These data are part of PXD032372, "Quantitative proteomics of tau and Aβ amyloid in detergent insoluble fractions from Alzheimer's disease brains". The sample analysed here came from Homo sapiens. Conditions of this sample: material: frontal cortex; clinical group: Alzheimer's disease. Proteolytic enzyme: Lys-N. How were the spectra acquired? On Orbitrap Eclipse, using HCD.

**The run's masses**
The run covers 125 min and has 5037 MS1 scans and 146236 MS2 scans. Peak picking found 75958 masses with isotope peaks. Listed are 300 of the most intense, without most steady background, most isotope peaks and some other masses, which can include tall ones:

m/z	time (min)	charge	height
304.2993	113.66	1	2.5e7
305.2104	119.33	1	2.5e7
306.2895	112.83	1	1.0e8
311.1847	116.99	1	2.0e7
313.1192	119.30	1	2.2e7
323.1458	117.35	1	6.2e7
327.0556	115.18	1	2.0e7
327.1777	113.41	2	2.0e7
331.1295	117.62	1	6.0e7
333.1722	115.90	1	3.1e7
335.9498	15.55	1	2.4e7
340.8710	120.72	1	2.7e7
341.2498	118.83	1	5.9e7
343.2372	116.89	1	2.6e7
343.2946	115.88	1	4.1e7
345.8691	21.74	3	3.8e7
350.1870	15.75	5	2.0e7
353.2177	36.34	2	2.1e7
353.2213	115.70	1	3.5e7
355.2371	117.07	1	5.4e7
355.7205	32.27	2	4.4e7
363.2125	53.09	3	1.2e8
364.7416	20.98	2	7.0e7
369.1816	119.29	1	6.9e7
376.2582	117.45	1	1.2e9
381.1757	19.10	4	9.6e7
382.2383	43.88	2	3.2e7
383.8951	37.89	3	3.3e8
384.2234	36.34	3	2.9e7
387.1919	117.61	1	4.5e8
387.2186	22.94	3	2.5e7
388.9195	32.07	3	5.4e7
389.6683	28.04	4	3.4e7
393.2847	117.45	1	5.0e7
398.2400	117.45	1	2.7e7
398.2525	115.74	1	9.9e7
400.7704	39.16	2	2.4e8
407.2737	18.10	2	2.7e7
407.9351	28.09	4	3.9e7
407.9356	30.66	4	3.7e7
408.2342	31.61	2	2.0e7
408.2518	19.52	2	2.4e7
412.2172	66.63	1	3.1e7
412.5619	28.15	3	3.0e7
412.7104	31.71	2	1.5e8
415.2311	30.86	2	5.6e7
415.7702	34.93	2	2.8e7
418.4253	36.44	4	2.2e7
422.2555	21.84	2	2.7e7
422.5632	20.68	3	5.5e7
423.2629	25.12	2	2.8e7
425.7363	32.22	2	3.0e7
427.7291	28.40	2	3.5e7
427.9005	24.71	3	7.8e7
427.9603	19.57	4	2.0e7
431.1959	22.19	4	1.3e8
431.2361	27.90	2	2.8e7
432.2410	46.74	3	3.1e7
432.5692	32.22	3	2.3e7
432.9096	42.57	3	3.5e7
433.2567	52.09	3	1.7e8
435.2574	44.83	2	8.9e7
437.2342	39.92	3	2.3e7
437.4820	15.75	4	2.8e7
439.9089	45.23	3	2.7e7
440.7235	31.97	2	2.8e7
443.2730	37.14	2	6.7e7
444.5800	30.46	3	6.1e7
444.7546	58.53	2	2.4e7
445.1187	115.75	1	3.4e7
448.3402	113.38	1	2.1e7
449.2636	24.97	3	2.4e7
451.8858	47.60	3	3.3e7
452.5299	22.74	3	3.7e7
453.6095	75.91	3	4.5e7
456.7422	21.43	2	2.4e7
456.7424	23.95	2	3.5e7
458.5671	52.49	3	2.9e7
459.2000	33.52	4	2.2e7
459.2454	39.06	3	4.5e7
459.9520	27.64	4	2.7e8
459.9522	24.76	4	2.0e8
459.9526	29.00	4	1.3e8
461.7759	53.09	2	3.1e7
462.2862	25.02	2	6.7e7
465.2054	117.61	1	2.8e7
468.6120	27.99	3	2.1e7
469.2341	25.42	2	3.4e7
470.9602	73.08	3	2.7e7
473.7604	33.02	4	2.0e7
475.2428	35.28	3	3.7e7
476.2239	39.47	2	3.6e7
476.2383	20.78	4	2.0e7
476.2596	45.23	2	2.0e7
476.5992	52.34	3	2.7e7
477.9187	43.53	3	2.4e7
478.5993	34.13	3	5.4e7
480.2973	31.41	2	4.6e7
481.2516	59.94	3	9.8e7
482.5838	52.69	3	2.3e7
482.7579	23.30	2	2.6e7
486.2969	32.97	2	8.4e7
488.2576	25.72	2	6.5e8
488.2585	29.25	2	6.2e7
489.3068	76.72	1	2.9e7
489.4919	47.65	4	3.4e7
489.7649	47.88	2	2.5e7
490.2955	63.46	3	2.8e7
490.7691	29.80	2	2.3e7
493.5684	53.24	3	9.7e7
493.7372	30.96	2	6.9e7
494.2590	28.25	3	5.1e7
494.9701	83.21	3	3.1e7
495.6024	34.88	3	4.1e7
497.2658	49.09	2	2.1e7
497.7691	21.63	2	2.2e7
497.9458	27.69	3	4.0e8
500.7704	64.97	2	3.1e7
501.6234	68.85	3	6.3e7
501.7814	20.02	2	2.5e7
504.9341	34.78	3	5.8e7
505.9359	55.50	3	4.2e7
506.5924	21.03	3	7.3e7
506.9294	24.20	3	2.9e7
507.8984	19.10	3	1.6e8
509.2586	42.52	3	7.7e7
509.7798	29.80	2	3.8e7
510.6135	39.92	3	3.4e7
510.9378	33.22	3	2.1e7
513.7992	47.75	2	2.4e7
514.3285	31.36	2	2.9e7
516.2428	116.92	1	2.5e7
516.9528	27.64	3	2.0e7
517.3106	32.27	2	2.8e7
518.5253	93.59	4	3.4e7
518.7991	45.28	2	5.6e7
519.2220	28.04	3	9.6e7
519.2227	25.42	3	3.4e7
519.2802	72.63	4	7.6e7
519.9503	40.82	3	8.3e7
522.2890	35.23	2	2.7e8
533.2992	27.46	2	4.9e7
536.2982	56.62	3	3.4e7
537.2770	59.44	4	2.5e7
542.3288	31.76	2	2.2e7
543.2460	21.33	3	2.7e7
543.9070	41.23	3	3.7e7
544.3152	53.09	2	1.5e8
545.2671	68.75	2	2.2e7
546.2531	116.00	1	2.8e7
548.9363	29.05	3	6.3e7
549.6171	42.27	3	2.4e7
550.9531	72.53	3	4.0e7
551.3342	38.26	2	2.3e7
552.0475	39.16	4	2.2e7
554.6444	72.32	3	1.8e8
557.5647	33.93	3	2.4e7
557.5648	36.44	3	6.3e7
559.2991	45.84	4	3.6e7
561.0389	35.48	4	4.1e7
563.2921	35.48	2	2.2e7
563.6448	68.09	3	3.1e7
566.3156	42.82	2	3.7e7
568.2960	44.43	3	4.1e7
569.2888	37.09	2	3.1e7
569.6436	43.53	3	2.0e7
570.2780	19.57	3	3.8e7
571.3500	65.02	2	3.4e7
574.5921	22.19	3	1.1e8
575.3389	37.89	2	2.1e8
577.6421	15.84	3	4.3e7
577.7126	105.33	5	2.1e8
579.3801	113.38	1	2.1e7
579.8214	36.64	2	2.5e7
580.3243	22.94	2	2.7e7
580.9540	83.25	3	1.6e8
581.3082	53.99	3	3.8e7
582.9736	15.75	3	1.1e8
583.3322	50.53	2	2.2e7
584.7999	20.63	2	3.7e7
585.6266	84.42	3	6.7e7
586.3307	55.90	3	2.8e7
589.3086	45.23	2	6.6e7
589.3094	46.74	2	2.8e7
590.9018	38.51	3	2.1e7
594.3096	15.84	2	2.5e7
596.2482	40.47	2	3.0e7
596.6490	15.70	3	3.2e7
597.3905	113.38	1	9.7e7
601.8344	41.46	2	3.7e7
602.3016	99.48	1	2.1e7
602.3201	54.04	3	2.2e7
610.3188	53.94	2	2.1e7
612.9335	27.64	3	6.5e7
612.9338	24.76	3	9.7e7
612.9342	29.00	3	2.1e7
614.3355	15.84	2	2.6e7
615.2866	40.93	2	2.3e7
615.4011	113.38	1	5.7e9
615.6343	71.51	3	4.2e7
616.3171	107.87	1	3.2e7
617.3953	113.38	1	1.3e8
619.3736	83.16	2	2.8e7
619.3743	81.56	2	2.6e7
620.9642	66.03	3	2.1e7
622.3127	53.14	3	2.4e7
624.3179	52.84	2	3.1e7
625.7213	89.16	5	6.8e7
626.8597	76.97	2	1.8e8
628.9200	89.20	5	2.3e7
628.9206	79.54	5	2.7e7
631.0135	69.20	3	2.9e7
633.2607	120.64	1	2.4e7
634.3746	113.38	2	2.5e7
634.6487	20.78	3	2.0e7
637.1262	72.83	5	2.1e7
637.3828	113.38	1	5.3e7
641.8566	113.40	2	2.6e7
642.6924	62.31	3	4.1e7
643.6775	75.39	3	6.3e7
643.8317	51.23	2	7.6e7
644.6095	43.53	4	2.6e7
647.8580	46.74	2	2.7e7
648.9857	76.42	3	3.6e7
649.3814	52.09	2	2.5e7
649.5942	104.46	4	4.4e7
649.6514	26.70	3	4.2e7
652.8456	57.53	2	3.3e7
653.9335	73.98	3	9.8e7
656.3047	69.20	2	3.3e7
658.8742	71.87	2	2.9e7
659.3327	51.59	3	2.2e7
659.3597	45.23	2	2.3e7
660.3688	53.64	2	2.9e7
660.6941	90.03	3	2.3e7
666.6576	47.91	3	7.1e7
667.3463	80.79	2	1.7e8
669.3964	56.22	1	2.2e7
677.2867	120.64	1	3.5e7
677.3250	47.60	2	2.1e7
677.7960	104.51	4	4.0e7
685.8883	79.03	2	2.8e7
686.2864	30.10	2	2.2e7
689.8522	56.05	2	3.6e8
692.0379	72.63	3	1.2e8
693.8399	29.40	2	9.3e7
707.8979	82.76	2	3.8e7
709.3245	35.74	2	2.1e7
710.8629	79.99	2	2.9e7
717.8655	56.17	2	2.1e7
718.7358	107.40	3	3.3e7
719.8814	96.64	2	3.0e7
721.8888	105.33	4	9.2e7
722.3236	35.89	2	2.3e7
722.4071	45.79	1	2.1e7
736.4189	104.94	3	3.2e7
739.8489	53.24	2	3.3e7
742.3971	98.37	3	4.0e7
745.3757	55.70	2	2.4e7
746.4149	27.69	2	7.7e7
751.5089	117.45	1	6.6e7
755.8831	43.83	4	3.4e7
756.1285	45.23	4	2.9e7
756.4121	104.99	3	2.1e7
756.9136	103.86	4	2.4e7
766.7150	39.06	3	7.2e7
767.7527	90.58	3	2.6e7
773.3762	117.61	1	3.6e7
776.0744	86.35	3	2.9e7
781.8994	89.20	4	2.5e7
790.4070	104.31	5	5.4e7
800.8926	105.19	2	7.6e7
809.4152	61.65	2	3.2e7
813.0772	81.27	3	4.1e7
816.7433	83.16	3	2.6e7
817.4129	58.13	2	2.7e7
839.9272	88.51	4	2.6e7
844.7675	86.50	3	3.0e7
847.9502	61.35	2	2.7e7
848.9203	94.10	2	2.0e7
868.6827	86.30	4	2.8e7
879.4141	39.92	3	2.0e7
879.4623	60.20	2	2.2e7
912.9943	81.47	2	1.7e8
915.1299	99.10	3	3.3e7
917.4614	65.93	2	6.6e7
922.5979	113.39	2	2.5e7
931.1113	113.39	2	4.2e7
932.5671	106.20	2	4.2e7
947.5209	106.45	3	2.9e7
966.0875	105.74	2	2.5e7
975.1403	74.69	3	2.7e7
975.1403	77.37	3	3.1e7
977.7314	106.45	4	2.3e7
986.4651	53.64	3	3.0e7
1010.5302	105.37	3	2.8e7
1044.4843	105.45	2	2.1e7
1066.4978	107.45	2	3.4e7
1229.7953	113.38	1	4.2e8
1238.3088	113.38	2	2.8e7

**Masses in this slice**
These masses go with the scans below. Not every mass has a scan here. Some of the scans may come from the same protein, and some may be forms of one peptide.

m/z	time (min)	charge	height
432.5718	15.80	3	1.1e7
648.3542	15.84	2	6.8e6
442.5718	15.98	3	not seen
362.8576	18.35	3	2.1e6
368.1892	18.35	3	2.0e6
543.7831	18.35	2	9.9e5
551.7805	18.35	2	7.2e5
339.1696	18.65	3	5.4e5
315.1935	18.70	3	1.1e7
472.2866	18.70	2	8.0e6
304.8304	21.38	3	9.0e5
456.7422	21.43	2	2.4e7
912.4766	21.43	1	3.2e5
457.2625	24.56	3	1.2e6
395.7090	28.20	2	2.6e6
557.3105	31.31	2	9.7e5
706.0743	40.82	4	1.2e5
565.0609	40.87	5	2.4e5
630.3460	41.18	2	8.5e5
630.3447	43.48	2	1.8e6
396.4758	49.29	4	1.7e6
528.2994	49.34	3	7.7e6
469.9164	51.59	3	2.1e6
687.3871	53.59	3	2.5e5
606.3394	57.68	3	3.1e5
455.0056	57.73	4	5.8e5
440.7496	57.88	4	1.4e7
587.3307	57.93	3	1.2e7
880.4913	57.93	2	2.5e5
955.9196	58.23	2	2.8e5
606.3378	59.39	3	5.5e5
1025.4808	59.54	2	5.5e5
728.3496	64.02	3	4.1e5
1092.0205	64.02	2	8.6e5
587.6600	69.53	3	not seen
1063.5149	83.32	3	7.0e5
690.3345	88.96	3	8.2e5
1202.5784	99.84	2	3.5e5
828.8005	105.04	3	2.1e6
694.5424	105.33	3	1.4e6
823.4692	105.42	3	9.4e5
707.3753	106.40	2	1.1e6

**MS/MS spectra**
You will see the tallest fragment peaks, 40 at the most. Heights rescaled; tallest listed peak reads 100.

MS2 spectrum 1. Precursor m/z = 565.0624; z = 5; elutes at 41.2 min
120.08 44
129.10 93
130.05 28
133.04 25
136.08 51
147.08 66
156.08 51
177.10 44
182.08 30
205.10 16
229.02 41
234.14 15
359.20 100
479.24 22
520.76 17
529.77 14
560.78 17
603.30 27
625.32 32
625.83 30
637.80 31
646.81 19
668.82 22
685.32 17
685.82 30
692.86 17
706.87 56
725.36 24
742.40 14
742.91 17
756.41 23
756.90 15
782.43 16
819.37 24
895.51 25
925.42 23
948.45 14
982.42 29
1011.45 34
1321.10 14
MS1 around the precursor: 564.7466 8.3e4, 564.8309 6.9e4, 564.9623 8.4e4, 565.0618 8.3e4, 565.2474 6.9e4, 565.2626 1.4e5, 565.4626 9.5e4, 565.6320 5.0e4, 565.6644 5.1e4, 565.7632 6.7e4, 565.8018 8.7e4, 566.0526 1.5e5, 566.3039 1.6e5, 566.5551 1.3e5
Possible peptides:
  KRC[Carbamidomethyl]HEFVTFSC[Carbamidomethyl]PGADKGPASDDPRS 0.90
What each peak is:
  120.08 Imm-F
  133.04 Imm-C(cam)
  359.20 y(3)
  479.24 b(7)++
  520.76 b(8)-H2O++
  529.77 b(8)++
  603.30 b(9)++
  637.80 b(10)-H2O++
  646.81 b(10)++
  685.32 y(14)++

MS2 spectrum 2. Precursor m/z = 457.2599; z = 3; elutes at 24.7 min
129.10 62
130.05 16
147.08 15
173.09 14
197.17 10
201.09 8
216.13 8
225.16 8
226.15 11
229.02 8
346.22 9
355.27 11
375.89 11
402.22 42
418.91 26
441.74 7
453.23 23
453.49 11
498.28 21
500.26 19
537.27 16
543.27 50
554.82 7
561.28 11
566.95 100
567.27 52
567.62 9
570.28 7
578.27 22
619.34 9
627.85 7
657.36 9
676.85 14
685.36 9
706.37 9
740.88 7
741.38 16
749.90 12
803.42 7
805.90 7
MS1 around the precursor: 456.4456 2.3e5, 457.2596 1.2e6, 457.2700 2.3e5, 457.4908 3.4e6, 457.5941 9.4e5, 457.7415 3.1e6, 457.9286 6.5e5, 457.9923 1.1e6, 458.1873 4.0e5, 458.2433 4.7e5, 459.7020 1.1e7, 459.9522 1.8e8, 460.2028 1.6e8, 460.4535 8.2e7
Possible peptides:
  KLIPDPKSESKQ 0.90
What each peak is:
  130.05 y(1)-NH3
  147.08 y(1)
  173.09 y(3)-NH3++
  225.16 b(2)-NH3
  355.27 b(3)
  402.22 y(7)++
  578.27 y(5)
  657.36 int PKSESK
  706.37 y(6)
  803.42 y(7)

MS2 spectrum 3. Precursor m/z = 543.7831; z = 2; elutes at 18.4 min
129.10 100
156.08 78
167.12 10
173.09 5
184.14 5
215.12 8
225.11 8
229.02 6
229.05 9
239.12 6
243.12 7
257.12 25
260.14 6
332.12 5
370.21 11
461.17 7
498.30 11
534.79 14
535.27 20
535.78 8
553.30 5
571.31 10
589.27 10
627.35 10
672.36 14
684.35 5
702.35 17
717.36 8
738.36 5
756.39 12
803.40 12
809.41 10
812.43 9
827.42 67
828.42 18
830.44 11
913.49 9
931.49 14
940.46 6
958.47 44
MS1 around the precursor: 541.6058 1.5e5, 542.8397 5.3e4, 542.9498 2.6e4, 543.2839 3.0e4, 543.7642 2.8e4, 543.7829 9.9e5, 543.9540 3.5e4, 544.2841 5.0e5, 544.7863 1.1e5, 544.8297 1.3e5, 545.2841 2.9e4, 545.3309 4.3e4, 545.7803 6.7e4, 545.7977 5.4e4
Possible peptides:
  KMAEEKLTH 0.99
What each peak is:
  156.08 y(1)
  239.12 y(2)-H2O
  243.12 b(2)-NH3
  257.12 y(2)
  260.14 b(2)
  370.21 y(3)
  498.30 y(4)
  535.27 precursor-NH3++
  589.27 b(5)
  627.35 y(5)
  717.36 b(6)
  756.39 y(6)
  809.41 y(7)-H2O
  812.43 b(7)-H2O
  827.42 y(7)
  830.44 b(7)
  913.49 b(8)-H2O
  931.49 b(8)
  940.46 y(8)-H2O
  958.47 y(8)

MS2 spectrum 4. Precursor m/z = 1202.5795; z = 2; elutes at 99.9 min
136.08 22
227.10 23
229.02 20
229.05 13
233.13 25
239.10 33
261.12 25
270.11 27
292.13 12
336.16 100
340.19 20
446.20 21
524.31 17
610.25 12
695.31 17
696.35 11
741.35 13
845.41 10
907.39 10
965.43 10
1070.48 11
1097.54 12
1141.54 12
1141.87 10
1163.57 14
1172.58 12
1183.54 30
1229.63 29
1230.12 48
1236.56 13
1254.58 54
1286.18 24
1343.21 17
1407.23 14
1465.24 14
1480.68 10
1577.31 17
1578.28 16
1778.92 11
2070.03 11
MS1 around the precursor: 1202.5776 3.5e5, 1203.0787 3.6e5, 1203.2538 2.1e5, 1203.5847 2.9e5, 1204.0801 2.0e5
Possible peptides:
  KTFC[Carbamidomethyl]GTPDYIAPEIIAYQPYG 0.90
What each peak is:
  136.08 Imm-Y
  239.10 y(2)
  336.16 y(3)
  340.19 int PEI
  446.20 y(4)-H2O
  524.31 int PEIIA
  610.25 y(5)-NH3
  695.31 b(6)
  845.41 b(15)-NH3++
  907.39 b(8)
  1070.48 b(9)
  1183.54 b(10)
  1236.56 b(11)-H2O
  1254.58 b(11)
  1480.68 b(13)

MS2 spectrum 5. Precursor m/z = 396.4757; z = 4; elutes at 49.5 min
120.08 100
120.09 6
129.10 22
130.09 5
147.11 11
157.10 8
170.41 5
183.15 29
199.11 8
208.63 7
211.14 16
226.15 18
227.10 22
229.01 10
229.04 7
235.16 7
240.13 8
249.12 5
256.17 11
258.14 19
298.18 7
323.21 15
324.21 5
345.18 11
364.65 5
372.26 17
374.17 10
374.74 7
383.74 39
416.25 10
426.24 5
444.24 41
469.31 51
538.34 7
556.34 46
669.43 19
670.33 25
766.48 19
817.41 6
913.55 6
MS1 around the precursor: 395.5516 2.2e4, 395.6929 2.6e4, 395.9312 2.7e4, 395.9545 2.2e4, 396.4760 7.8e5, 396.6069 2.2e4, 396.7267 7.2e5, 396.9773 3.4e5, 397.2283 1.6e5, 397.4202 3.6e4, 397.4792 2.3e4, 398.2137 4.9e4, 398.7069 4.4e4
Possible peptides:
  KESVPEFPLSPPKK 0.99
What each peak is:
  120.08 Imm-F
  129.10 y(1)-H2O
  130.09 y(1)-NH3
  147.11 y(1)
  183.15 int PL-CO
  199.11 int PE-CO
  211.14 int PL
  226.15 int PK
  227.10 int PE
  235.16 y(4)++
  240.13 b(2)-H2O
  256.17 y(7)+++
  258.14 b(2)
  298.18 int PLS
  323.21 int PPK
  345.18 b(3)
  372.26 y(3)
  374.17 int PEF
  374.74 y(7)-H2O++
  383.74 y(7)++
  416.25 a(4)
  426.24 b(4)-H2O
  444.24 b(4)
  469.31 y(4)
  538.34 y(5)-H2O
  556.34 y(5)
  669.43 y(6)
  766.48 y(7)
  817.41 b(7)
  913.55 y(8)

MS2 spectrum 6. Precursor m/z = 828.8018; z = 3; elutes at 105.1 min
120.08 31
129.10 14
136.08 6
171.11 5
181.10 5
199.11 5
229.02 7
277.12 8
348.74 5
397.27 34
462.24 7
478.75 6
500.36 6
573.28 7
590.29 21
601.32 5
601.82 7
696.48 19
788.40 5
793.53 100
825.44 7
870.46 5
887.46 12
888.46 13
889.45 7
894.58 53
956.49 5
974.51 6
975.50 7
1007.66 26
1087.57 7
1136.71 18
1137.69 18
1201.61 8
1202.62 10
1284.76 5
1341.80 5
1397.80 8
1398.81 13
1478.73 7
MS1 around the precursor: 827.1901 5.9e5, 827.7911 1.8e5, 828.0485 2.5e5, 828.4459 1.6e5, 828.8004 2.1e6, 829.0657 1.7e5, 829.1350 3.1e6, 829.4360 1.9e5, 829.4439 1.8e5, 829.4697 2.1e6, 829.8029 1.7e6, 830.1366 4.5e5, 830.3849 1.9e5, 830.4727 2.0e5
Possible peptides:
  KM[Oxidation]SVQPTVSLGGFEITPPVVLRL 0.99
What each peak is:
  120.08 Imm-F
  171.11 int LG
  181.10 int PT-H2O
  199.11 int PT
  277.12 int FE
  348.74 y(6)++
  397.27 y(7)++
  462.24 b(4)
  478.75 b(9)-H2O++
  500.36 y(4)
  573.28 b(5)-NH3
  590.29 b(5)
  601.32 b(12)++
  696.48 y(6)
  788.40 b(7)
  793.53 y(7)
  887.46 b(8)
  888.46 b(8) isotope
  894.58 y(8)
  956.49 b(9)-H2O
  974.51 b(9)
  1007.66 y(9)
  1087.57 b(10)
  1136.71 y(10)
  1201.61 b(12)
  1202.62 b(12) isotope
  1397.80 y(13)
  1398.81 y(13) isotope

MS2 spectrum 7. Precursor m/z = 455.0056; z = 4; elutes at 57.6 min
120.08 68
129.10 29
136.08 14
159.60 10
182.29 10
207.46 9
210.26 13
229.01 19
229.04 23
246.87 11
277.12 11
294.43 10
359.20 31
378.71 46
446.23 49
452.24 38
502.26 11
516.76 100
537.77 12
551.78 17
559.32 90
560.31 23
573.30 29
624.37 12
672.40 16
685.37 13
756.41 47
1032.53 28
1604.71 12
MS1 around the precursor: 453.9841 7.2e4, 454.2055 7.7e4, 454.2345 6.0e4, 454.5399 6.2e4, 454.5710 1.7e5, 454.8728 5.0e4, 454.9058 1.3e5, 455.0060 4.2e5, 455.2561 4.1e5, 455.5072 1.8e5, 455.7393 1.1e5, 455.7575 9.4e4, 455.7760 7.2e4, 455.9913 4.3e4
Possible peptides:
  [Carbamidomethyl]-KRASGQAFELILSPRS 0.25
  K[Carbamidomethyl]RASGQAFELILSPRS 0.15
The site of the modification is ambiguous.
What each peak is, taking the likeliest candidate:
  120.08 Imm-F
  277.12 int FE
  359.20 y(3)
  378.71 b(7)++
  446.23 y(4)
  452.24 b(8)++
  516.76 b(9)++
  559.32 y(5)
  573.30 b(10)++
  672.40 y(6)
  685.37 b(6)
  756.41 b(7)
  1032.53 b(9)

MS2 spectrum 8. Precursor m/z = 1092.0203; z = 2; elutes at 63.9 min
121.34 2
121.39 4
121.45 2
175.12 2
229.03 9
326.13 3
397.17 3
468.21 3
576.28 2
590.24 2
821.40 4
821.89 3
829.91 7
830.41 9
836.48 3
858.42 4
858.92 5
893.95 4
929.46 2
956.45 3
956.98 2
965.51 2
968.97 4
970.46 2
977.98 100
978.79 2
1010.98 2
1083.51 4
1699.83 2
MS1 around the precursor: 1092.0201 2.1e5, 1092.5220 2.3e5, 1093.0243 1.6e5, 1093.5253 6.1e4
Possible peptides:
  [Acetyl]-ADPAAGPPPSEGEESTVRFAR 0.90
What each peak is:
  175.12 y(1)
  326.13 b(3)
  397.17 b(4)
  468.21 b(5)
  821.40 y(15)-NH3++
  829.91 y(15)++
  830.41 y(15)++ isotope
  836.48 y(7)
  858.42 y(16)++
  858.92 y(16)++ isotope
  893.95 y(17)++
  929.46 y(18)++
  965.51 y(8)
  968.97 y(19)-H2O++
  977.98 y(19)++
  1083.51 precursor-NH3++

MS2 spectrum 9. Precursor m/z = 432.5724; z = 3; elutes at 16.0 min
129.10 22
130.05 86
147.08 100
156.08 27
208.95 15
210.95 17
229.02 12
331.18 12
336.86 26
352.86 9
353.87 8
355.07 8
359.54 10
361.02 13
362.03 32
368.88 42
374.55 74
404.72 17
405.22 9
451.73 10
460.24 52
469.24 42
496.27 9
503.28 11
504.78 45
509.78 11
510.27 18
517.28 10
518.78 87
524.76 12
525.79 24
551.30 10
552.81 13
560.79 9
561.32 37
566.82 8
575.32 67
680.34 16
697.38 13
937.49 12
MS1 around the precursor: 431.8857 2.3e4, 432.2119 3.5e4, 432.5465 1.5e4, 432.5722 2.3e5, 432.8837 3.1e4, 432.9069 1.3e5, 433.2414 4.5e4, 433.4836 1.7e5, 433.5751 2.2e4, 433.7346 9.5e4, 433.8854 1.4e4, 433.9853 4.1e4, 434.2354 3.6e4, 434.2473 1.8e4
Possible peptides:
  KREHEKEVLQ 0.99
What each peak is:
  130.05 y(1)-NH3
  147.08 y(1)
  404.72 b(6)++
  460.24 b(7)-H2O++
  469.24 b(7)++
  509.78 b(8)-H2O++
  510.27 b(8)-NH3++
  518.78 b(8)++
  551.30 b(4)
  575.32 b(9)++
  680.34 b(5)
  937.49 b(7)

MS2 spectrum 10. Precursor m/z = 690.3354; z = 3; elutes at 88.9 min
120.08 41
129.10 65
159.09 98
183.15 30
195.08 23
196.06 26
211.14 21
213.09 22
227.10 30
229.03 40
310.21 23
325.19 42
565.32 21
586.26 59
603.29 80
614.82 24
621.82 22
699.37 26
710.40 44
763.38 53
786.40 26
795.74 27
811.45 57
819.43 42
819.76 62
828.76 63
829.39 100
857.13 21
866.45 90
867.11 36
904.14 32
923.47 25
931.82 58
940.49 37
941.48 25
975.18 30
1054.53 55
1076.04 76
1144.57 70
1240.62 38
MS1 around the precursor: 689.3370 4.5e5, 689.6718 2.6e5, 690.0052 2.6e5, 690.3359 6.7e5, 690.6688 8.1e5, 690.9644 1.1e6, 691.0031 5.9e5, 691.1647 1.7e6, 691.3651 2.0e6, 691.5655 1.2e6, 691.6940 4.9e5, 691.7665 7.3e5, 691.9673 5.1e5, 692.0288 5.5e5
Possible peptides:
  KC[Carbamidomethyl]SLNPEWNETFRFQL 0.90
What each peak is:
  120.08 Imm-F
  159.09 Imm-W
  325.19 int LNP
  586.26 b(5)-NH3
  603.29 b(5)
  710.40 y(5)
  811.45 y(6)
  829.39 b(7)
  923.47 y(7)-NH3
  940.49 y(7)
  1054.53 y(8)
  1240.62 y(9)

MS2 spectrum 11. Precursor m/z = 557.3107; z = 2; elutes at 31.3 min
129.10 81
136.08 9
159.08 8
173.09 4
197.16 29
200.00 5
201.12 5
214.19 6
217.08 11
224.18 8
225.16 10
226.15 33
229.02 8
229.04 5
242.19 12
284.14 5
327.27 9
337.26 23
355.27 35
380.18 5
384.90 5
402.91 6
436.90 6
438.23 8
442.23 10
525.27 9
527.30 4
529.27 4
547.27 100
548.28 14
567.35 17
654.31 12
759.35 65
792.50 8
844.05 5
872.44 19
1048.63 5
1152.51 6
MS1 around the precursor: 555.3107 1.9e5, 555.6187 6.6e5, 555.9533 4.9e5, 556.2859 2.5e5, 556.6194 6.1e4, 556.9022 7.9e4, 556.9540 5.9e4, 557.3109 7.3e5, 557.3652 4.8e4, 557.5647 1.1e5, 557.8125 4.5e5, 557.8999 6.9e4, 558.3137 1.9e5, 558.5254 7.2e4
Possible peptides:
  KLIPDPKSES 0.90
What each peak is:
  214.19 a(2)
  217.08 y(2)-H2O
  224.18 b(2)-H2O
  225.16 b(2)-NH3
  226.15 int PK
  242.19 b(2)
  327.27 a(3)
  337.26 b(3)-H2O
  355.27 b(3)
  380.18 y(7)++
  438.23 int PDPK
  442.23 int PKSE
  525.27 int PDPKS
  529.27 y(5)-H2O
  547.27 y(5)
  567.35 b(5)
  654.31 int PDPKSE
  759.35 y(7)
  792.50 b(7)
  872.44 y(8)

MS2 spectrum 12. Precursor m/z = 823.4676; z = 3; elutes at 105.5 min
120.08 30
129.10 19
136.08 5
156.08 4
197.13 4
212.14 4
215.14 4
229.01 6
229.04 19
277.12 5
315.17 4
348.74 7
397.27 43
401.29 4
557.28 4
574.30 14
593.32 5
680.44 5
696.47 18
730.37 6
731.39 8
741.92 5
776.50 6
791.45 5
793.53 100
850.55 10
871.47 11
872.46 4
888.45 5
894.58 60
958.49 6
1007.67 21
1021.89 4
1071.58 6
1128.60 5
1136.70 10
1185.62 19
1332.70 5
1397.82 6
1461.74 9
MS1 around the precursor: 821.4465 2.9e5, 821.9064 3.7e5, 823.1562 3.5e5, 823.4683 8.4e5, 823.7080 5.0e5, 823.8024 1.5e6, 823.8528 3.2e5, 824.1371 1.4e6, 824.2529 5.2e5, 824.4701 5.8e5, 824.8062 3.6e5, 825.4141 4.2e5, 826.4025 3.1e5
Relative to scan 6, the neutral mass is about 16.00 Da lighter. The peaks in common include scan 6's y(6), y(6)++, y(7), y(7)++, y(8), y(9), y(10) and y(13). Shifted by that mass: that scan's b(5) to 574.30, b(8) to 871.47, b(9) to 958.49, b(10) to 1071.58, b(12) to 1185.62.
Possible peptides:
  KMSVQPTVSLGGFEITPPVVLRL 0.99
What each peak is:
  120.08 Imm-F
  197.13 int PV
  215.14 int IT
  277.12 int FE
  315.17 int SVQ
  348.74 y(6)++
  397.27 y(7)++
  401.29 y(3)
  557.28 b(5)-NH3
  574.30 b(5)
  593.32 b(12)++
  696.47 y(6)
  731.39 b(14)++
  776.50 y(7)-NH3
  793.53 y(7)
  871.47 b(8)
  894.58 y(8)
  958.49 b(9)
  1007.67 y(9)
  1071.58 b(10)
  1128.60 b(11)
  1136.70 y(10)
  1185.62 b(12)
  1332.70 b(13)
  1397.82 y(13)
  1461.74 b(14)

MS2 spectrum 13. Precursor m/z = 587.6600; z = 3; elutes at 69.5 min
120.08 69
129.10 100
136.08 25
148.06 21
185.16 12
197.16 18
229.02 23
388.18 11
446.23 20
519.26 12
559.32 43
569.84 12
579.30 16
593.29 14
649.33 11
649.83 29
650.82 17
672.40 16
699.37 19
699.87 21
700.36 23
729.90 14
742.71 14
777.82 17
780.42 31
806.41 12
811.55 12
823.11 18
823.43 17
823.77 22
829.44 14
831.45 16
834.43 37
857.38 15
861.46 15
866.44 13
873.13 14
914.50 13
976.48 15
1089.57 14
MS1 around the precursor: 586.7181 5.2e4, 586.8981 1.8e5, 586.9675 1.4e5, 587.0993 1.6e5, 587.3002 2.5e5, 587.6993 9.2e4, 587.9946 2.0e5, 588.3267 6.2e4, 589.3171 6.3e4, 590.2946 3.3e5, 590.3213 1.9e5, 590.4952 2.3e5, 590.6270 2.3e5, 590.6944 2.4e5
Possible peptides:
  KRASGQ[Deamidated]AFELILSPRS 0.65
  KR[Deamidated]ASGQAFELILSPRS 0.20
The site of the modification is ambiguous.
What each peak is, taking the likeliest candidate:
  120.08 Imm-F
  446.23 y(4)
  559.32 y(5)
  672.40 y(6)
  700.36 b(7)
  829.44 b(8)-H2O
  976.48 b(9)
  1089.57 b(10)

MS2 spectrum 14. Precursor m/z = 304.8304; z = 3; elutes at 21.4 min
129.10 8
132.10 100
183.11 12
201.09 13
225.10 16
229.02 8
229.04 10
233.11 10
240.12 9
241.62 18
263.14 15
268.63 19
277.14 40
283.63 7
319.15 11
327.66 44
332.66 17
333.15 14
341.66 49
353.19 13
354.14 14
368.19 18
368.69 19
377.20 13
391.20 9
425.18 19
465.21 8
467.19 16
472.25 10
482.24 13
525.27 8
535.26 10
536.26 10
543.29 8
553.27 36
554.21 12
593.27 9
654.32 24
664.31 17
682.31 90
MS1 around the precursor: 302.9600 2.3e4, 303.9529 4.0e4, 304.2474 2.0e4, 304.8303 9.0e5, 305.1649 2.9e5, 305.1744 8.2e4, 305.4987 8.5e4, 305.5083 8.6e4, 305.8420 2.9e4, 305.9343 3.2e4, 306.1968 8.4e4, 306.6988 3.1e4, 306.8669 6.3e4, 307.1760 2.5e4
Possible peptides:
  KSHEAEVL 0.99
What each peak is:
  132.10 y(1)
  201.09 int EA
  225.10 int SH
  233.11 b(4)-NH3++
  241.62 b(4)++
  268.63 b(5)-NH3++
  277.14 b(5)++
  332.66 b(6)-H2O++
  333.15 b(6)-NH3++
  341.66 b(6)++
  353.19 b(3)
  354.14 int SHE
  391.20 b(7)++
  425.18 int SHEA
  465.21 b(4)-NH3
  467.19 int HEAE
  482.24 b(4)
  525.27 a(5)
  535.26 b(5)-H2O
  553.27 b(5)
  654.32 a(6)
  664.31 b(6)-H2O
  682.31 b(6)

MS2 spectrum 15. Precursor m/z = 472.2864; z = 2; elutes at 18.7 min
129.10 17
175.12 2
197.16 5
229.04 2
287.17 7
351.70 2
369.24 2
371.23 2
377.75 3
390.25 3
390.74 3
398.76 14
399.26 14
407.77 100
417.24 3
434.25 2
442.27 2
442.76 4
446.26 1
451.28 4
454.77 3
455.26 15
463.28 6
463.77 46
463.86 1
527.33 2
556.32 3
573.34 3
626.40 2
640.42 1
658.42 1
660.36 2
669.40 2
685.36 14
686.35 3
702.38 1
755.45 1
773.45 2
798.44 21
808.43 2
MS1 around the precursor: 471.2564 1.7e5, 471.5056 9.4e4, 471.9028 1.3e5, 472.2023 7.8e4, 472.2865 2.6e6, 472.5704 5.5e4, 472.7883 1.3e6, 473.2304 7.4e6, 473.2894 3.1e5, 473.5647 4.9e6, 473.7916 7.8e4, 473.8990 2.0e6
Possible peptides:
  KLERLRE 0.95
What each peak is:
  287.17 y(4)++
  351.70 y(5)++
  371.23 b(3)
  390.25 b(6)-NH3++
  398.76 b(6)++
  417.24 y(3)
  463.28 precursor-H2O++
  463.77 precursor-NH3++
  527.33 b(4)
  556.32 y(4)-NH3
  573.34 y(4)
  685.36 y(5)-NH3
  702.38 y(5)
  798.44 y(6)-NH3

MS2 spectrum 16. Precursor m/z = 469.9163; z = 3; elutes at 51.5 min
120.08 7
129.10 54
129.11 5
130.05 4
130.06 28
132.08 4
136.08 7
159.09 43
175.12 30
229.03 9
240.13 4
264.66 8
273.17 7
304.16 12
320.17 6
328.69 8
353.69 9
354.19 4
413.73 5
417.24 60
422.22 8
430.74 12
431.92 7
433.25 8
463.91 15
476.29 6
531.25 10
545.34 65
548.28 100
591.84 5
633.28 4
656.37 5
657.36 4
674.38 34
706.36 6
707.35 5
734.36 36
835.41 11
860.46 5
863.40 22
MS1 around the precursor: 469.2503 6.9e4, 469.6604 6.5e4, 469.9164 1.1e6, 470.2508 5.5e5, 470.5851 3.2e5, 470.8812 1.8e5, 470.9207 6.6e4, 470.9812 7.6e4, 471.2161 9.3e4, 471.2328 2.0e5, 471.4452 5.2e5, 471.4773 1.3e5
Possible peptides:
  RYIDWEKLER 0.99
What each peak is:
  129.11 a(1)
  136.08 Imm-Y
  159.09 Imm-W
  175.12 y(1)
  264.66 y(4)-NH3++
  273.17 y(4)++
  304.16 y(2)
  320.17 b(2)
  328.69 y(5)-H2O++
  417.24 y(3)
  422.22 y(6)-NH3++
  430.74 y(6)++
  433.25 b(3)
  463.91 precursor-H2O+++
  531.25 b(4)-NH3
  545.34 y(4)
  548.28 b(4)
  656.37 y(5)-H2O
  657.36 y(5)-NH3
  674.38 y(5)
  734.36 b(5)
  835.41 a(6)
  860.46 y(6)
  863.40 b(6)

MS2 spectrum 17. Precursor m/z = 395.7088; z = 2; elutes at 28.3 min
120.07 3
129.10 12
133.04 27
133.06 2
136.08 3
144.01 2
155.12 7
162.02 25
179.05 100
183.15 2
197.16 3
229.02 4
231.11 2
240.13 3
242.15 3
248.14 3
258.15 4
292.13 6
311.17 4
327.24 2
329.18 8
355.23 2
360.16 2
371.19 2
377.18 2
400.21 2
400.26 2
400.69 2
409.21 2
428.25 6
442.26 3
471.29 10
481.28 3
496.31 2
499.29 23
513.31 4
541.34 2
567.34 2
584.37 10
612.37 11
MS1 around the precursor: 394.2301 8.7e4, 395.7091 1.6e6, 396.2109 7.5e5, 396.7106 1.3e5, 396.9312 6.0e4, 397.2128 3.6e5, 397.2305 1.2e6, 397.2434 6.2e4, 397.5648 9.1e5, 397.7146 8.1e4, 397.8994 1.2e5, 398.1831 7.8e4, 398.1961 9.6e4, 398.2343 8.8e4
Possible peptides:
  KEAVAIC[Carbamidomethyl] 0.90
What each peak is:
  133.04 Imm-C(cam)
  179.05 y(1)
  240.13 b(2)-H2O
  242.15 int AVA
  258.15 b(2)
  292.13 y(2)
  311.17 b(3)-H2O
  329.18 b(3)
  355.23 int AVAI
  428.25 b(4)
  471.29 a(5)
  481.28 b(5)-H2O
  499.29 b(5)
  584.37 a(6)
  612.37 b(6)

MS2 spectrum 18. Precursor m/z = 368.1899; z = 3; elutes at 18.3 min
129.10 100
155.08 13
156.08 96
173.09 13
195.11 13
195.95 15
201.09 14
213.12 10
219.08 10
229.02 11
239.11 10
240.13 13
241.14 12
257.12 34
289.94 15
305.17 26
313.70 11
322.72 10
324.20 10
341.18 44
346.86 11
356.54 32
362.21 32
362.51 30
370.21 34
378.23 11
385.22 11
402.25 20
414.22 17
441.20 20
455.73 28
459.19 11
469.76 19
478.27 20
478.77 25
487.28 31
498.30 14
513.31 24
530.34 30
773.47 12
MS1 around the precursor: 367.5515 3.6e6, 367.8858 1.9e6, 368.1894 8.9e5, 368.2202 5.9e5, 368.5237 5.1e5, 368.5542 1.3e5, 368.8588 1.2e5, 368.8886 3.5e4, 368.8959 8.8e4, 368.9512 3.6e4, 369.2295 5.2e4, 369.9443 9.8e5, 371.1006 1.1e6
Compared with scan 3, the neutral mass is about 16.00 Da heavier. Recurring here: that scan's y(1), y(2), y(3) and y(4).
Possible peptides:
  KM[Oxidation]AEEKLTH 0.99
What each peak is:
  156.08 y(1)
  239.11 y(2)-H2O
  241.14 y(4)-NH3++
  257.12 y(2)
  305.17 y(5)-H2O++
  346.86 precursor-CH4SO+++
  362.51 precursor-NH3+++
  370.21 y(3)
  414.22 y(7)++
  459.19 b(4)-NH3
  498.30 y(4)

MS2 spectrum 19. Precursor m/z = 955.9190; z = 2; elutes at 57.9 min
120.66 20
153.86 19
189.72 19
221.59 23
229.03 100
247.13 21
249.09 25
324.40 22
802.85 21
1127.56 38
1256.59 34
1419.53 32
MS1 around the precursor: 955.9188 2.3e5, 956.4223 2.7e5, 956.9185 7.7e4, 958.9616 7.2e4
Possible peptides:
  KDVVIQDDDVEC[Carbamidomethyl]TM[Oxidation]VE 0.60
What each peak is:
  247.13 y(2)
  1127.56 b(10)
  1256.59 b(11)

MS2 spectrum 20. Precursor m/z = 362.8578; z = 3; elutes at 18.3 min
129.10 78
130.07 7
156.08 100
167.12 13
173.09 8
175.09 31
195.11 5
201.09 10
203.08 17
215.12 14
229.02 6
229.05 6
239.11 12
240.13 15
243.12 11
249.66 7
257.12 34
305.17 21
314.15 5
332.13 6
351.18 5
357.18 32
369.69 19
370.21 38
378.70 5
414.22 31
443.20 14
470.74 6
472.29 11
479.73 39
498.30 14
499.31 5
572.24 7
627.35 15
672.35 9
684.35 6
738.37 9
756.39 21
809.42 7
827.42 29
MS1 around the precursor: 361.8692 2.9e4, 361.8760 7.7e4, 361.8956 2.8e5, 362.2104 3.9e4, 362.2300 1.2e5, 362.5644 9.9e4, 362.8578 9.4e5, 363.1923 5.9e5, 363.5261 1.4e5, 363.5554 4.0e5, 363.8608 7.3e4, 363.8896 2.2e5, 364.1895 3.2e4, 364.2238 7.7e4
Same neutral mass as scan 3, at another charge and at about the same time. The peaks in common include that scan's y(1), y(2), y(3), y(4), y(5), y(6) and y(7).
Possible peptides:
  KMAEEKLTH 0.99
What each peak is:
  156.08 y(1)
  173.09 int AE-CO
  175.09 int MA-CO
  201.09 int AE
  203.08 int MA
  239.11 y(2)-H2O
  243.12 b(2)-NH3
  249.66 y(4)++
  257.12 y(2)
  305.17 y(5)-H2O++
  332.13 int MAE
  357.18 precursor-NH3+++
  369.69 y(6)-H2O++
  370.21 y(3)
  378.70 y(6)++
  414.22 y(7)++
  443.20 b(4)-NH3
  479.73 y(8)++
  498.30 y(4)
  572.24 b(5)-NH3
  627.35 y(5)
  738.37 y(6)-H2O
  756.39 y(6)
  827.42 y(7)

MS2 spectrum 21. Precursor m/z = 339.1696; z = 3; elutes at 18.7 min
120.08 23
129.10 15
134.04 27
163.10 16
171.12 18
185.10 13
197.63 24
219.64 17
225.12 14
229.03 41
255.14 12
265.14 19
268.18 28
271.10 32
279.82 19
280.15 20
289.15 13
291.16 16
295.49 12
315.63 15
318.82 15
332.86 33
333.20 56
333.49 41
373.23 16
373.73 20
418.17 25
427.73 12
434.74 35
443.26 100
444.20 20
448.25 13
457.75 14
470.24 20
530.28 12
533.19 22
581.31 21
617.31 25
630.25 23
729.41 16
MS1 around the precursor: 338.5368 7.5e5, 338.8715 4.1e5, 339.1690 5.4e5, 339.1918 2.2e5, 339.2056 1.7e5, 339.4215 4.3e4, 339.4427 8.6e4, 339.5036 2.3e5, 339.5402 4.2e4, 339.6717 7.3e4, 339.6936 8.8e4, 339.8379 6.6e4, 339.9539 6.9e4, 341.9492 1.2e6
Possible peptides:
  KRTPDFHD 0.99
What each peak is:
  120.08 Imm-F
  134.04 y(1)
  268.18 b(2)-NH3
  271.10 y(2)
  291.16 b(5)-NH3++
  315.63 y(5)++
  333.49 precursor-NH3+++
  418.17 y(3)
  444.20 y(7)++
  533.19 y(4)
  581.31 b(5)-NH3
  630.25 y(5)

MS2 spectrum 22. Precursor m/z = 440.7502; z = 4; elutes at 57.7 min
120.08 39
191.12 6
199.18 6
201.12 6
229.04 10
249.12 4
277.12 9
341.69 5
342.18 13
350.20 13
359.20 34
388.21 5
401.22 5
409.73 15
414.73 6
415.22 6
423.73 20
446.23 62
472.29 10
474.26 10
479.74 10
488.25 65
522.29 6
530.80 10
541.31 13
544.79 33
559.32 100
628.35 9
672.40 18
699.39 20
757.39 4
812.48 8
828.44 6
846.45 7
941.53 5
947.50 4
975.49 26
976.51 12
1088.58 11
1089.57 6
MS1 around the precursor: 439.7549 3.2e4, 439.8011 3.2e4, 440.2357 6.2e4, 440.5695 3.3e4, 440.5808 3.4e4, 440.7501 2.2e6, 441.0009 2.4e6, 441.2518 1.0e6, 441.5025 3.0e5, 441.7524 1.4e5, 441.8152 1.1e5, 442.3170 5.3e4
Possible peptides:
  KRASGQAFELILSPRS 0.99
What each peak is:
  120.08 Imm-F
  201.12 int LS
  249.12 int FE-CO
  277.12 int FE
  341.69 b(7)-NH3++
  342.18 y(3)-NH3
  350.20 b(7)++
  359.20 y(3)
  414.73 b(8)-H2O++
  415.22 b(8)-NH3++
  423.73 b(8)++
  446.23 y(4)
  479.74 b(9)-NH3++
  488.25 b(9)++
  541.31 y(5)-H2O
  544.79 b(10)++
  559.32 y(5)
  628.35 b(6)
  672.40 y(6)
  699.39 b(7)
  828.44 b(8)-H2O
  846.45 b(8)
  947.50 a(9)
  975.49 b(9)
  1088.58 b(10)

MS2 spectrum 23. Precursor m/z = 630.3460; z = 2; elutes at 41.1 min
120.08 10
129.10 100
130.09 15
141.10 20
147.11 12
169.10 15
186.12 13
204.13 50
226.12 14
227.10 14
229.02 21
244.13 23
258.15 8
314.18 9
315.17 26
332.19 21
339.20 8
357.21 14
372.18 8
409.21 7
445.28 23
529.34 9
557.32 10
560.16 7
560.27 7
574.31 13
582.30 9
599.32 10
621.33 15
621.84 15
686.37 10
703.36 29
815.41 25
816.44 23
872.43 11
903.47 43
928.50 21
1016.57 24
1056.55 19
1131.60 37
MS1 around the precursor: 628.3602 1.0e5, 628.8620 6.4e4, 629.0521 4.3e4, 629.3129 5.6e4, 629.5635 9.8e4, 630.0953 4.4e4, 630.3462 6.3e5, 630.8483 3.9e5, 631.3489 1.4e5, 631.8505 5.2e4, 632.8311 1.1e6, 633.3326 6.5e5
Possible peptides: unknown

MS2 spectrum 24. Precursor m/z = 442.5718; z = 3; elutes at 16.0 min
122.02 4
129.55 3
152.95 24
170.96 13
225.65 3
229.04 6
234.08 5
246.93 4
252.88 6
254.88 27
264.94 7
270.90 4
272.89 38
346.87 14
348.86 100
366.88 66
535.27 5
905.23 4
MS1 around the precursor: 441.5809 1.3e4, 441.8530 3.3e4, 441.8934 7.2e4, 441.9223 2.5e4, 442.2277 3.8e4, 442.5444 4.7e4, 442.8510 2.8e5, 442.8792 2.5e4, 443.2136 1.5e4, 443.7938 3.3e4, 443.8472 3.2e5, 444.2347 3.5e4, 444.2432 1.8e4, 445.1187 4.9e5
Possible peptides: unknown

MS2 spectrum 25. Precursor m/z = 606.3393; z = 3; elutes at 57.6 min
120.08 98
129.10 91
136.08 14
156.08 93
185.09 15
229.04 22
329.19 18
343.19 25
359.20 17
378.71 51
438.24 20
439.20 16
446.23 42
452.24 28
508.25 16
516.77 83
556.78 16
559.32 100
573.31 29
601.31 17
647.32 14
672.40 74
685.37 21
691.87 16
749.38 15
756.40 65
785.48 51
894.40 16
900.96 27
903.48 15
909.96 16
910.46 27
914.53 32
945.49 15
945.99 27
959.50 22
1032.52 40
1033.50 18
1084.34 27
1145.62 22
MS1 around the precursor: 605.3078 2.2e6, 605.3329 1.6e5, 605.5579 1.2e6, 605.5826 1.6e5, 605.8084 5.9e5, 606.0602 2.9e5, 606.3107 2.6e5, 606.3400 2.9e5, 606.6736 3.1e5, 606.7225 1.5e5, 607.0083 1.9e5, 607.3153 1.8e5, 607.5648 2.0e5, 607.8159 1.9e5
Possible peptides:
  [Carbamidomethyl]-KRASGQAFELILSPRS 0.20
  K[Carbamidomethyl]RASGQAFELILSPRS 0.05
The site of the modification is ambiguous.
What each peak is, taking the likeliest candidate:
  120.08 Imm-F
  185.09 int SP
  343.19 b(6)++
  359.20 y(3)
  378.71 b(7)++
  446.23 y(4)
  452.24 b(8)++
  508.25 b(9)-NH3++
  516.77 b(9)++
  559.32 y(5)
  573.31 b(10)++
  672.40 y(6)
  685.37 b(6)
  756.40 b(7)
  785.48 y(7)
  903.48 b(8)
  914.53 y(8)
  1032.52 b(9)
  1145.62 b(10)

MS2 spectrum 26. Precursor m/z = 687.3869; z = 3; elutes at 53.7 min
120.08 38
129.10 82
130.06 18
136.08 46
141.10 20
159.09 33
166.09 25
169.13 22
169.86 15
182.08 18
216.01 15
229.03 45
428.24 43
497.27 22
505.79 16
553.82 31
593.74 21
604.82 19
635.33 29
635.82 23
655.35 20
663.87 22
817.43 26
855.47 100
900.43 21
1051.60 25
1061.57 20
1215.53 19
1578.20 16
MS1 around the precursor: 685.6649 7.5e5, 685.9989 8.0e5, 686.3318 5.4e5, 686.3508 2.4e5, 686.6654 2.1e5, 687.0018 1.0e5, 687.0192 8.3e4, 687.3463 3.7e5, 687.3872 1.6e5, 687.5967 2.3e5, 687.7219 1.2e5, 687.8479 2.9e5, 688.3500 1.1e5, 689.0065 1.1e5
Possible peptides:
  KPTKPAASDLPVPAEGVRNI 0.60
What each peak is:
  428.24 y(8)++
  553.82 b(11)++
  855.47 y(8)
  1051.60 y(10)

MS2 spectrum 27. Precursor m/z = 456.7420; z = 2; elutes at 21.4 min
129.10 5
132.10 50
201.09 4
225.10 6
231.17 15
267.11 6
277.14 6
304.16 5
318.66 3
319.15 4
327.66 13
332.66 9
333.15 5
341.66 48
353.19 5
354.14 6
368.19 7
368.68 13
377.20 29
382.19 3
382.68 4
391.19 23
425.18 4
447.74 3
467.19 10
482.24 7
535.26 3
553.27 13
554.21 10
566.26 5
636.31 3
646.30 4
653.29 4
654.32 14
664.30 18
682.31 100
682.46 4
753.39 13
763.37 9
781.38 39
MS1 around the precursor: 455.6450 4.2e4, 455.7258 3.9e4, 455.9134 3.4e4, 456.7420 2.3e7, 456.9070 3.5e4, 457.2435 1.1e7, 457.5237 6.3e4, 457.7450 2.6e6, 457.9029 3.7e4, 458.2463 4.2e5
Same neutral mass as scan 14, in a different charge state and at about the same time. The peaks in common include scan 14's b(3), b(4), b(5), b(5)++, b(6), b(6)++, b(7)++ and y(1).
Possible peptides:
  KSHEAEVL 0.99
What each peak is:
  132.10 y(1)
  201.09 int EA
  225.10 int SH
  231.17 y(2)
  267.11 int HE
  277.14 b(5)++
  332.66 b(6)-H2O++
  333.15 b(6)-NH3++
  341.66 b(6)++
  353.19 b(3)
  354.14 int SHE
  382.19 b(7)-H2O++
  382.68 b(7)-NH3++
  391.19 b(7)++
  425.18 int SHEA
  447.74 precursor-H2O++
  467.19 int HEAE
  482.24 b(4)
  535.26 b(5)-H2O
  553.27 b(5)
  654.32 a(6)
  664.30 b(6)-H2O
  682.31 b(6)
  753.39 a(7)
  763.37 b(7)-H2O
  781.38 b(7)

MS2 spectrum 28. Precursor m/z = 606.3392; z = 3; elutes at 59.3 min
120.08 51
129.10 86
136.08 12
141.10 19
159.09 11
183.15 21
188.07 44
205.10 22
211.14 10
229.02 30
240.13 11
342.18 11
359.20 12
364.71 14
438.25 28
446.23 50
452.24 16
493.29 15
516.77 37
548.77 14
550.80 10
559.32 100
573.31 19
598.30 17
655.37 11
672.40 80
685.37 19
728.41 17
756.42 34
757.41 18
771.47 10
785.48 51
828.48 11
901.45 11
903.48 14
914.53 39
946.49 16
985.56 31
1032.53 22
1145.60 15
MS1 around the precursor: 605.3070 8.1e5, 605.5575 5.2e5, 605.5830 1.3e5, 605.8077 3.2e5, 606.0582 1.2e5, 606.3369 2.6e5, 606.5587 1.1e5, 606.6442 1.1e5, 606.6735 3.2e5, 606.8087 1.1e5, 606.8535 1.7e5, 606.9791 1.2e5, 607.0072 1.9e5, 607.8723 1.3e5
Possible peptides:
  [Carbamidomethyl]-KRASGQAFELILSPRS 0.15
  K[Carbamidomethyl]RASGQAFELILSPRS 0.10
The site of the modification is ambiguous.
What each peak is, taking the likeliest candidate:
  120.08 Imm-F
  342.18 y(3)-NH3
  359.20 y(3)
  446.23 y(4)
  452.24 b(8)++
  516.77 b(9)++
  559.32 y(5)
  573.31 b(10)++
  655.37 y(6)-NH3
  672.40 y(6)
  685.37 b(6)
  728.41 a(7)
  756.42 b(7)
  785.48 y(7)
  903.48 b(8)
  914.53 y(8)
  1032.53 b(9)
  1145.60 b(10)

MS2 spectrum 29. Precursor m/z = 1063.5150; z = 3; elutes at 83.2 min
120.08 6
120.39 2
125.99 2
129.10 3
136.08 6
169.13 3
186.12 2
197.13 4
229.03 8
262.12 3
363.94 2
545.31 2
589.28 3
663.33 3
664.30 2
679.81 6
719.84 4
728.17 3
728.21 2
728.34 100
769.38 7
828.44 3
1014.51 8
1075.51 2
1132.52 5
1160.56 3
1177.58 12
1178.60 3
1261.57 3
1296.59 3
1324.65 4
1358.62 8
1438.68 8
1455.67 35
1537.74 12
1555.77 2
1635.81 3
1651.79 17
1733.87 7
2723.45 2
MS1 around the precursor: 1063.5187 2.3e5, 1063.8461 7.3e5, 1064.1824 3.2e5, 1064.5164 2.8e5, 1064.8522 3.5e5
Possible peptides:
  KLLSQEEGEYFNVPVPPEGSEANEELRQ 0.90
What each peak is:
  120.08 Imm-F
  136.08 Imm-Y
  169.13 b(3)-H2O++
  197.13 int VP
  262.12 int FN
  545.31 y(4)
  589.28 b(10)++
  679.81 y(12)++
  719.84 b(12)++
  728.34 y(13)++
  769.38 b(13)++
  828.44 b(7)
  1014.51 b(9)
  1075.51 y(9)
  1132.52 y(10)
  1160.56 b(10)-NH3
  1177.58 b(10)
  1261.57 y(11)
  1324.65 b(11)
  1358.62 y(12)
  1438.68 b(12)
  1455.67 y(13)
  1537.74 b(13)
  1651.79 y(15)
  1733.87 b(15)

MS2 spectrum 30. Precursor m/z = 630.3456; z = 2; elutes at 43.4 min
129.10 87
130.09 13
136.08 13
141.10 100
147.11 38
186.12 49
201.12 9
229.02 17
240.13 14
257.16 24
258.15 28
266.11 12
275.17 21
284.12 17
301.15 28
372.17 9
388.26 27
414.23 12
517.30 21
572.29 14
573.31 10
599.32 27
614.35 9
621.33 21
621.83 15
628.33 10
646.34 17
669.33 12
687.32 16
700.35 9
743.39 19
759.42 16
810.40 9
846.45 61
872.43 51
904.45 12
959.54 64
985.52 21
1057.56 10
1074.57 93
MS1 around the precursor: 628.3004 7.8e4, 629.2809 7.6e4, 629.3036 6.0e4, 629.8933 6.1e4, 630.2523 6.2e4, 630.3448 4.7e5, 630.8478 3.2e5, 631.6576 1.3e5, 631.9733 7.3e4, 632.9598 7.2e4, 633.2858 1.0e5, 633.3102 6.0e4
Possible peptides:
  [Carbamidomethyl]-KDLSLEEIQK 0.80
  K[Carbamidomethyl]DLSLEEIQK 0.10
The site of the modification is ambiguous.
What each peak is, taking the likeliest candidate:
  129.10 y(1)-H2O
  130.09 y(1)-NH3
  147.11 y(1)
  186.12 b(1)
  201.12 int LS
  257.16 y(2)-H2O
  258.15 y(2)-NH3
  275.17 y(2)
  284.12 b(2)-NH3
  301.15 b(2)
  372.17 int LEE
  388.26 y(3)
  414.23 b(3)
  517.30 y(4)
  614.35 b(5)
  621.33 precursor-H2O++
  621.83 precursor-NH3++
  628.33 y(5)-H2O
  646.34 y(5)
  743.39 b(6)
  759.42 y(6)
  846.45 y(7)
  872.43 b(7)
  959.54 y(8)
  985.52 b(8)
  1074.57 y(9)

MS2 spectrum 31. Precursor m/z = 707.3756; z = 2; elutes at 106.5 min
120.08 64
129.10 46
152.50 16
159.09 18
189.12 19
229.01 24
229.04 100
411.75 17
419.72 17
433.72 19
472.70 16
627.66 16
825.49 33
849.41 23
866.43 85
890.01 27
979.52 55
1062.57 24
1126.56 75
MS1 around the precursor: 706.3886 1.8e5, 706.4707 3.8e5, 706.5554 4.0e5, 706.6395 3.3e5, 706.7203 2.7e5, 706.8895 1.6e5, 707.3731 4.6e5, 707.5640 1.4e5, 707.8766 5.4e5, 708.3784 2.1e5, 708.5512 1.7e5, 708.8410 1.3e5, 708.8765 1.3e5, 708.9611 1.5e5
Possible peptides:
  KLTDFNFLM[Oxidation]VLG 0.90
What each peak is:
  120.08 Imm-F
  189.12 y(2)
  433.72 b(7)++
  849.41 b(7)-NH3
  866.43 b(7)
  979.52 b(8)
  1062.57 b(9)-CH4SO
  1126.56 b(9)

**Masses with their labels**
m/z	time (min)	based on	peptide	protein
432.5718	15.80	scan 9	KREHEKEVLQ	STMN1
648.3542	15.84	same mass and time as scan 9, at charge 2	KREHEKEVLQ	STMN1
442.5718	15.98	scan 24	unknown	-
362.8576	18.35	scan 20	KMAEEKLTH	STMN1
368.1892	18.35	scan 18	KM[Oxidation]AEEKLTH	STMN1
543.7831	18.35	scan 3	KMAEEKLTH	STMN1
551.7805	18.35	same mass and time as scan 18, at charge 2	KM[Oxidation]AEEKLTH	STMN1
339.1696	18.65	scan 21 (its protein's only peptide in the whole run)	KRTPDFHD	COX7B (rests on one peptide)
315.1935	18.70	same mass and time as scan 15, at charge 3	KLERLRE	STMN1
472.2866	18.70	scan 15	KLERLRE	STMN1
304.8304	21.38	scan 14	KSHEAEVL	STMN1
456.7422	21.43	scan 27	KSHEAEVL	STMN1
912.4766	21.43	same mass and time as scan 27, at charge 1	KSHEAEVL	STMN1
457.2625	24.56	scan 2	KLIPDPKSESKQ	PRKCB
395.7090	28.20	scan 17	KEAVAIC[Carbamidomethyl]	PRKCB
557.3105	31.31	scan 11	KLIPDPKSES	PRKCB
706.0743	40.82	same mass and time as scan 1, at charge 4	KRC[Carbamidomethyl]HEFVTFSC[Carbamidomethyl]PGADKGPASDDPRS	PRKCB
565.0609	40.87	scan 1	KRC[Carbamidomethyl]HEFVTFSC[Carbamidomethyl]PGADKGPASDDPRS	PRKCB
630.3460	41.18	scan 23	unknown	-
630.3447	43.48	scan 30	[Carbamidomethyl]-KDLSLEEIQK (site uncertain)	STMN1 (or a close relative)
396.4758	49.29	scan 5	KESVPEFPLSPPKK	STMN1
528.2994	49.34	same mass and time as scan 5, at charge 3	KESVPEFPLSPPKK	STMN1
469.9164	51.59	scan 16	RYIDWEKLER	PRKCB
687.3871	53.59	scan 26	KPTKPAASDLPVPAEGVRNI (uncertain)	CALD1, if the peptide is right
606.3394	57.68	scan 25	[Carbamidomethyl]-KRASGQAFELILSPRS (only a guess)	STMN1, if the peptide is right
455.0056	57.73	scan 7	[Carbamidomethyl]-KRASGQAFELILSPRS (only a guess)	STMN1, if the peptide is right
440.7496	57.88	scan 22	KRASGQAFELILSPRS	STMN1
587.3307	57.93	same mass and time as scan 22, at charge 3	KRASGQAFELILSPRS	STMN1
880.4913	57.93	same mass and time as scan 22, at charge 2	KRASGQAFELILSPRS	STMN1
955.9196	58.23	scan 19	KDVVIQDDDVEC[Carbamidomethyl]TM[Oxidation]VE (uncertain)	PRKCB (or a close relative), if the peptide is right
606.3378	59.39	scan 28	[Carbamidomethyl]-KRASGQAFELILSPRS (only a guess)	STMN1, if the peptide is right
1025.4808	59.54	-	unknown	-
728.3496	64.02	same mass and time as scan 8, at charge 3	[Acetyl]-ADPAAGPPPSEGEESTVRFAR	PRKCB
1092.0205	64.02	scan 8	[Acetyl]-ADPAAGPPPSEGEESTVRFAR	PRKCB
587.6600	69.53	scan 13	KRASGQ[Deamidated]AFELILSPRS (site uncertain)	STMN1
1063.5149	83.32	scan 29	KLLSQEEGEYFNVPVPPEGSEANEELRQ	PRKCB
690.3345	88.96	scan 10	KC[Carbamidomethyl]SLNPEWNETFRFQL	PRKCB
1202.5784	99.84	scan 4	KTFC[Carbamidomethyl]GTPDYIAPEIIAYQPYG	PRKCB
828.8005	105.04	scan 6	KM[Oxidation]SVQPTVSLGGFEITPPVVLRL	NPM1
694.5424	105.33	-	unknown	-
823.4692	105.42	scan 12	KMSVQPTVSLGGFEITPPVVLRL	NPM1
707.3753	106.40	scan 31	KLTDFNFLM[Oxidation]VLG	PRKCB (or a close relative)

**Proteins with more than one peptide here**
- Scans 1, 2, 4, 8, 10, 11, 16, 17, 29 and 31: 10 peptides of Protein kinase C beta type (PRKCB, P05771). These scans cover residues 2-22, 76-100, 199-210, 216-231, 276-303, 338-349, 499-519, 566-572 and 601-610 of its 671 residues. 1 of the peptides could also come from a close relative. Scan 19 may belong here too.
- Scans 3, 5, 9, 13, 14, 15, 18, 20, 22, 27 and 30: 7 peptides of Stathmin (STMN1, P16949). These scans cover residues 13-52, 62-69, 75-84, 95-103 and 119-125 of its 149 residues. 1 of the peptides could also come from a close relative. Scans 7, 25 and 28 may belong here too.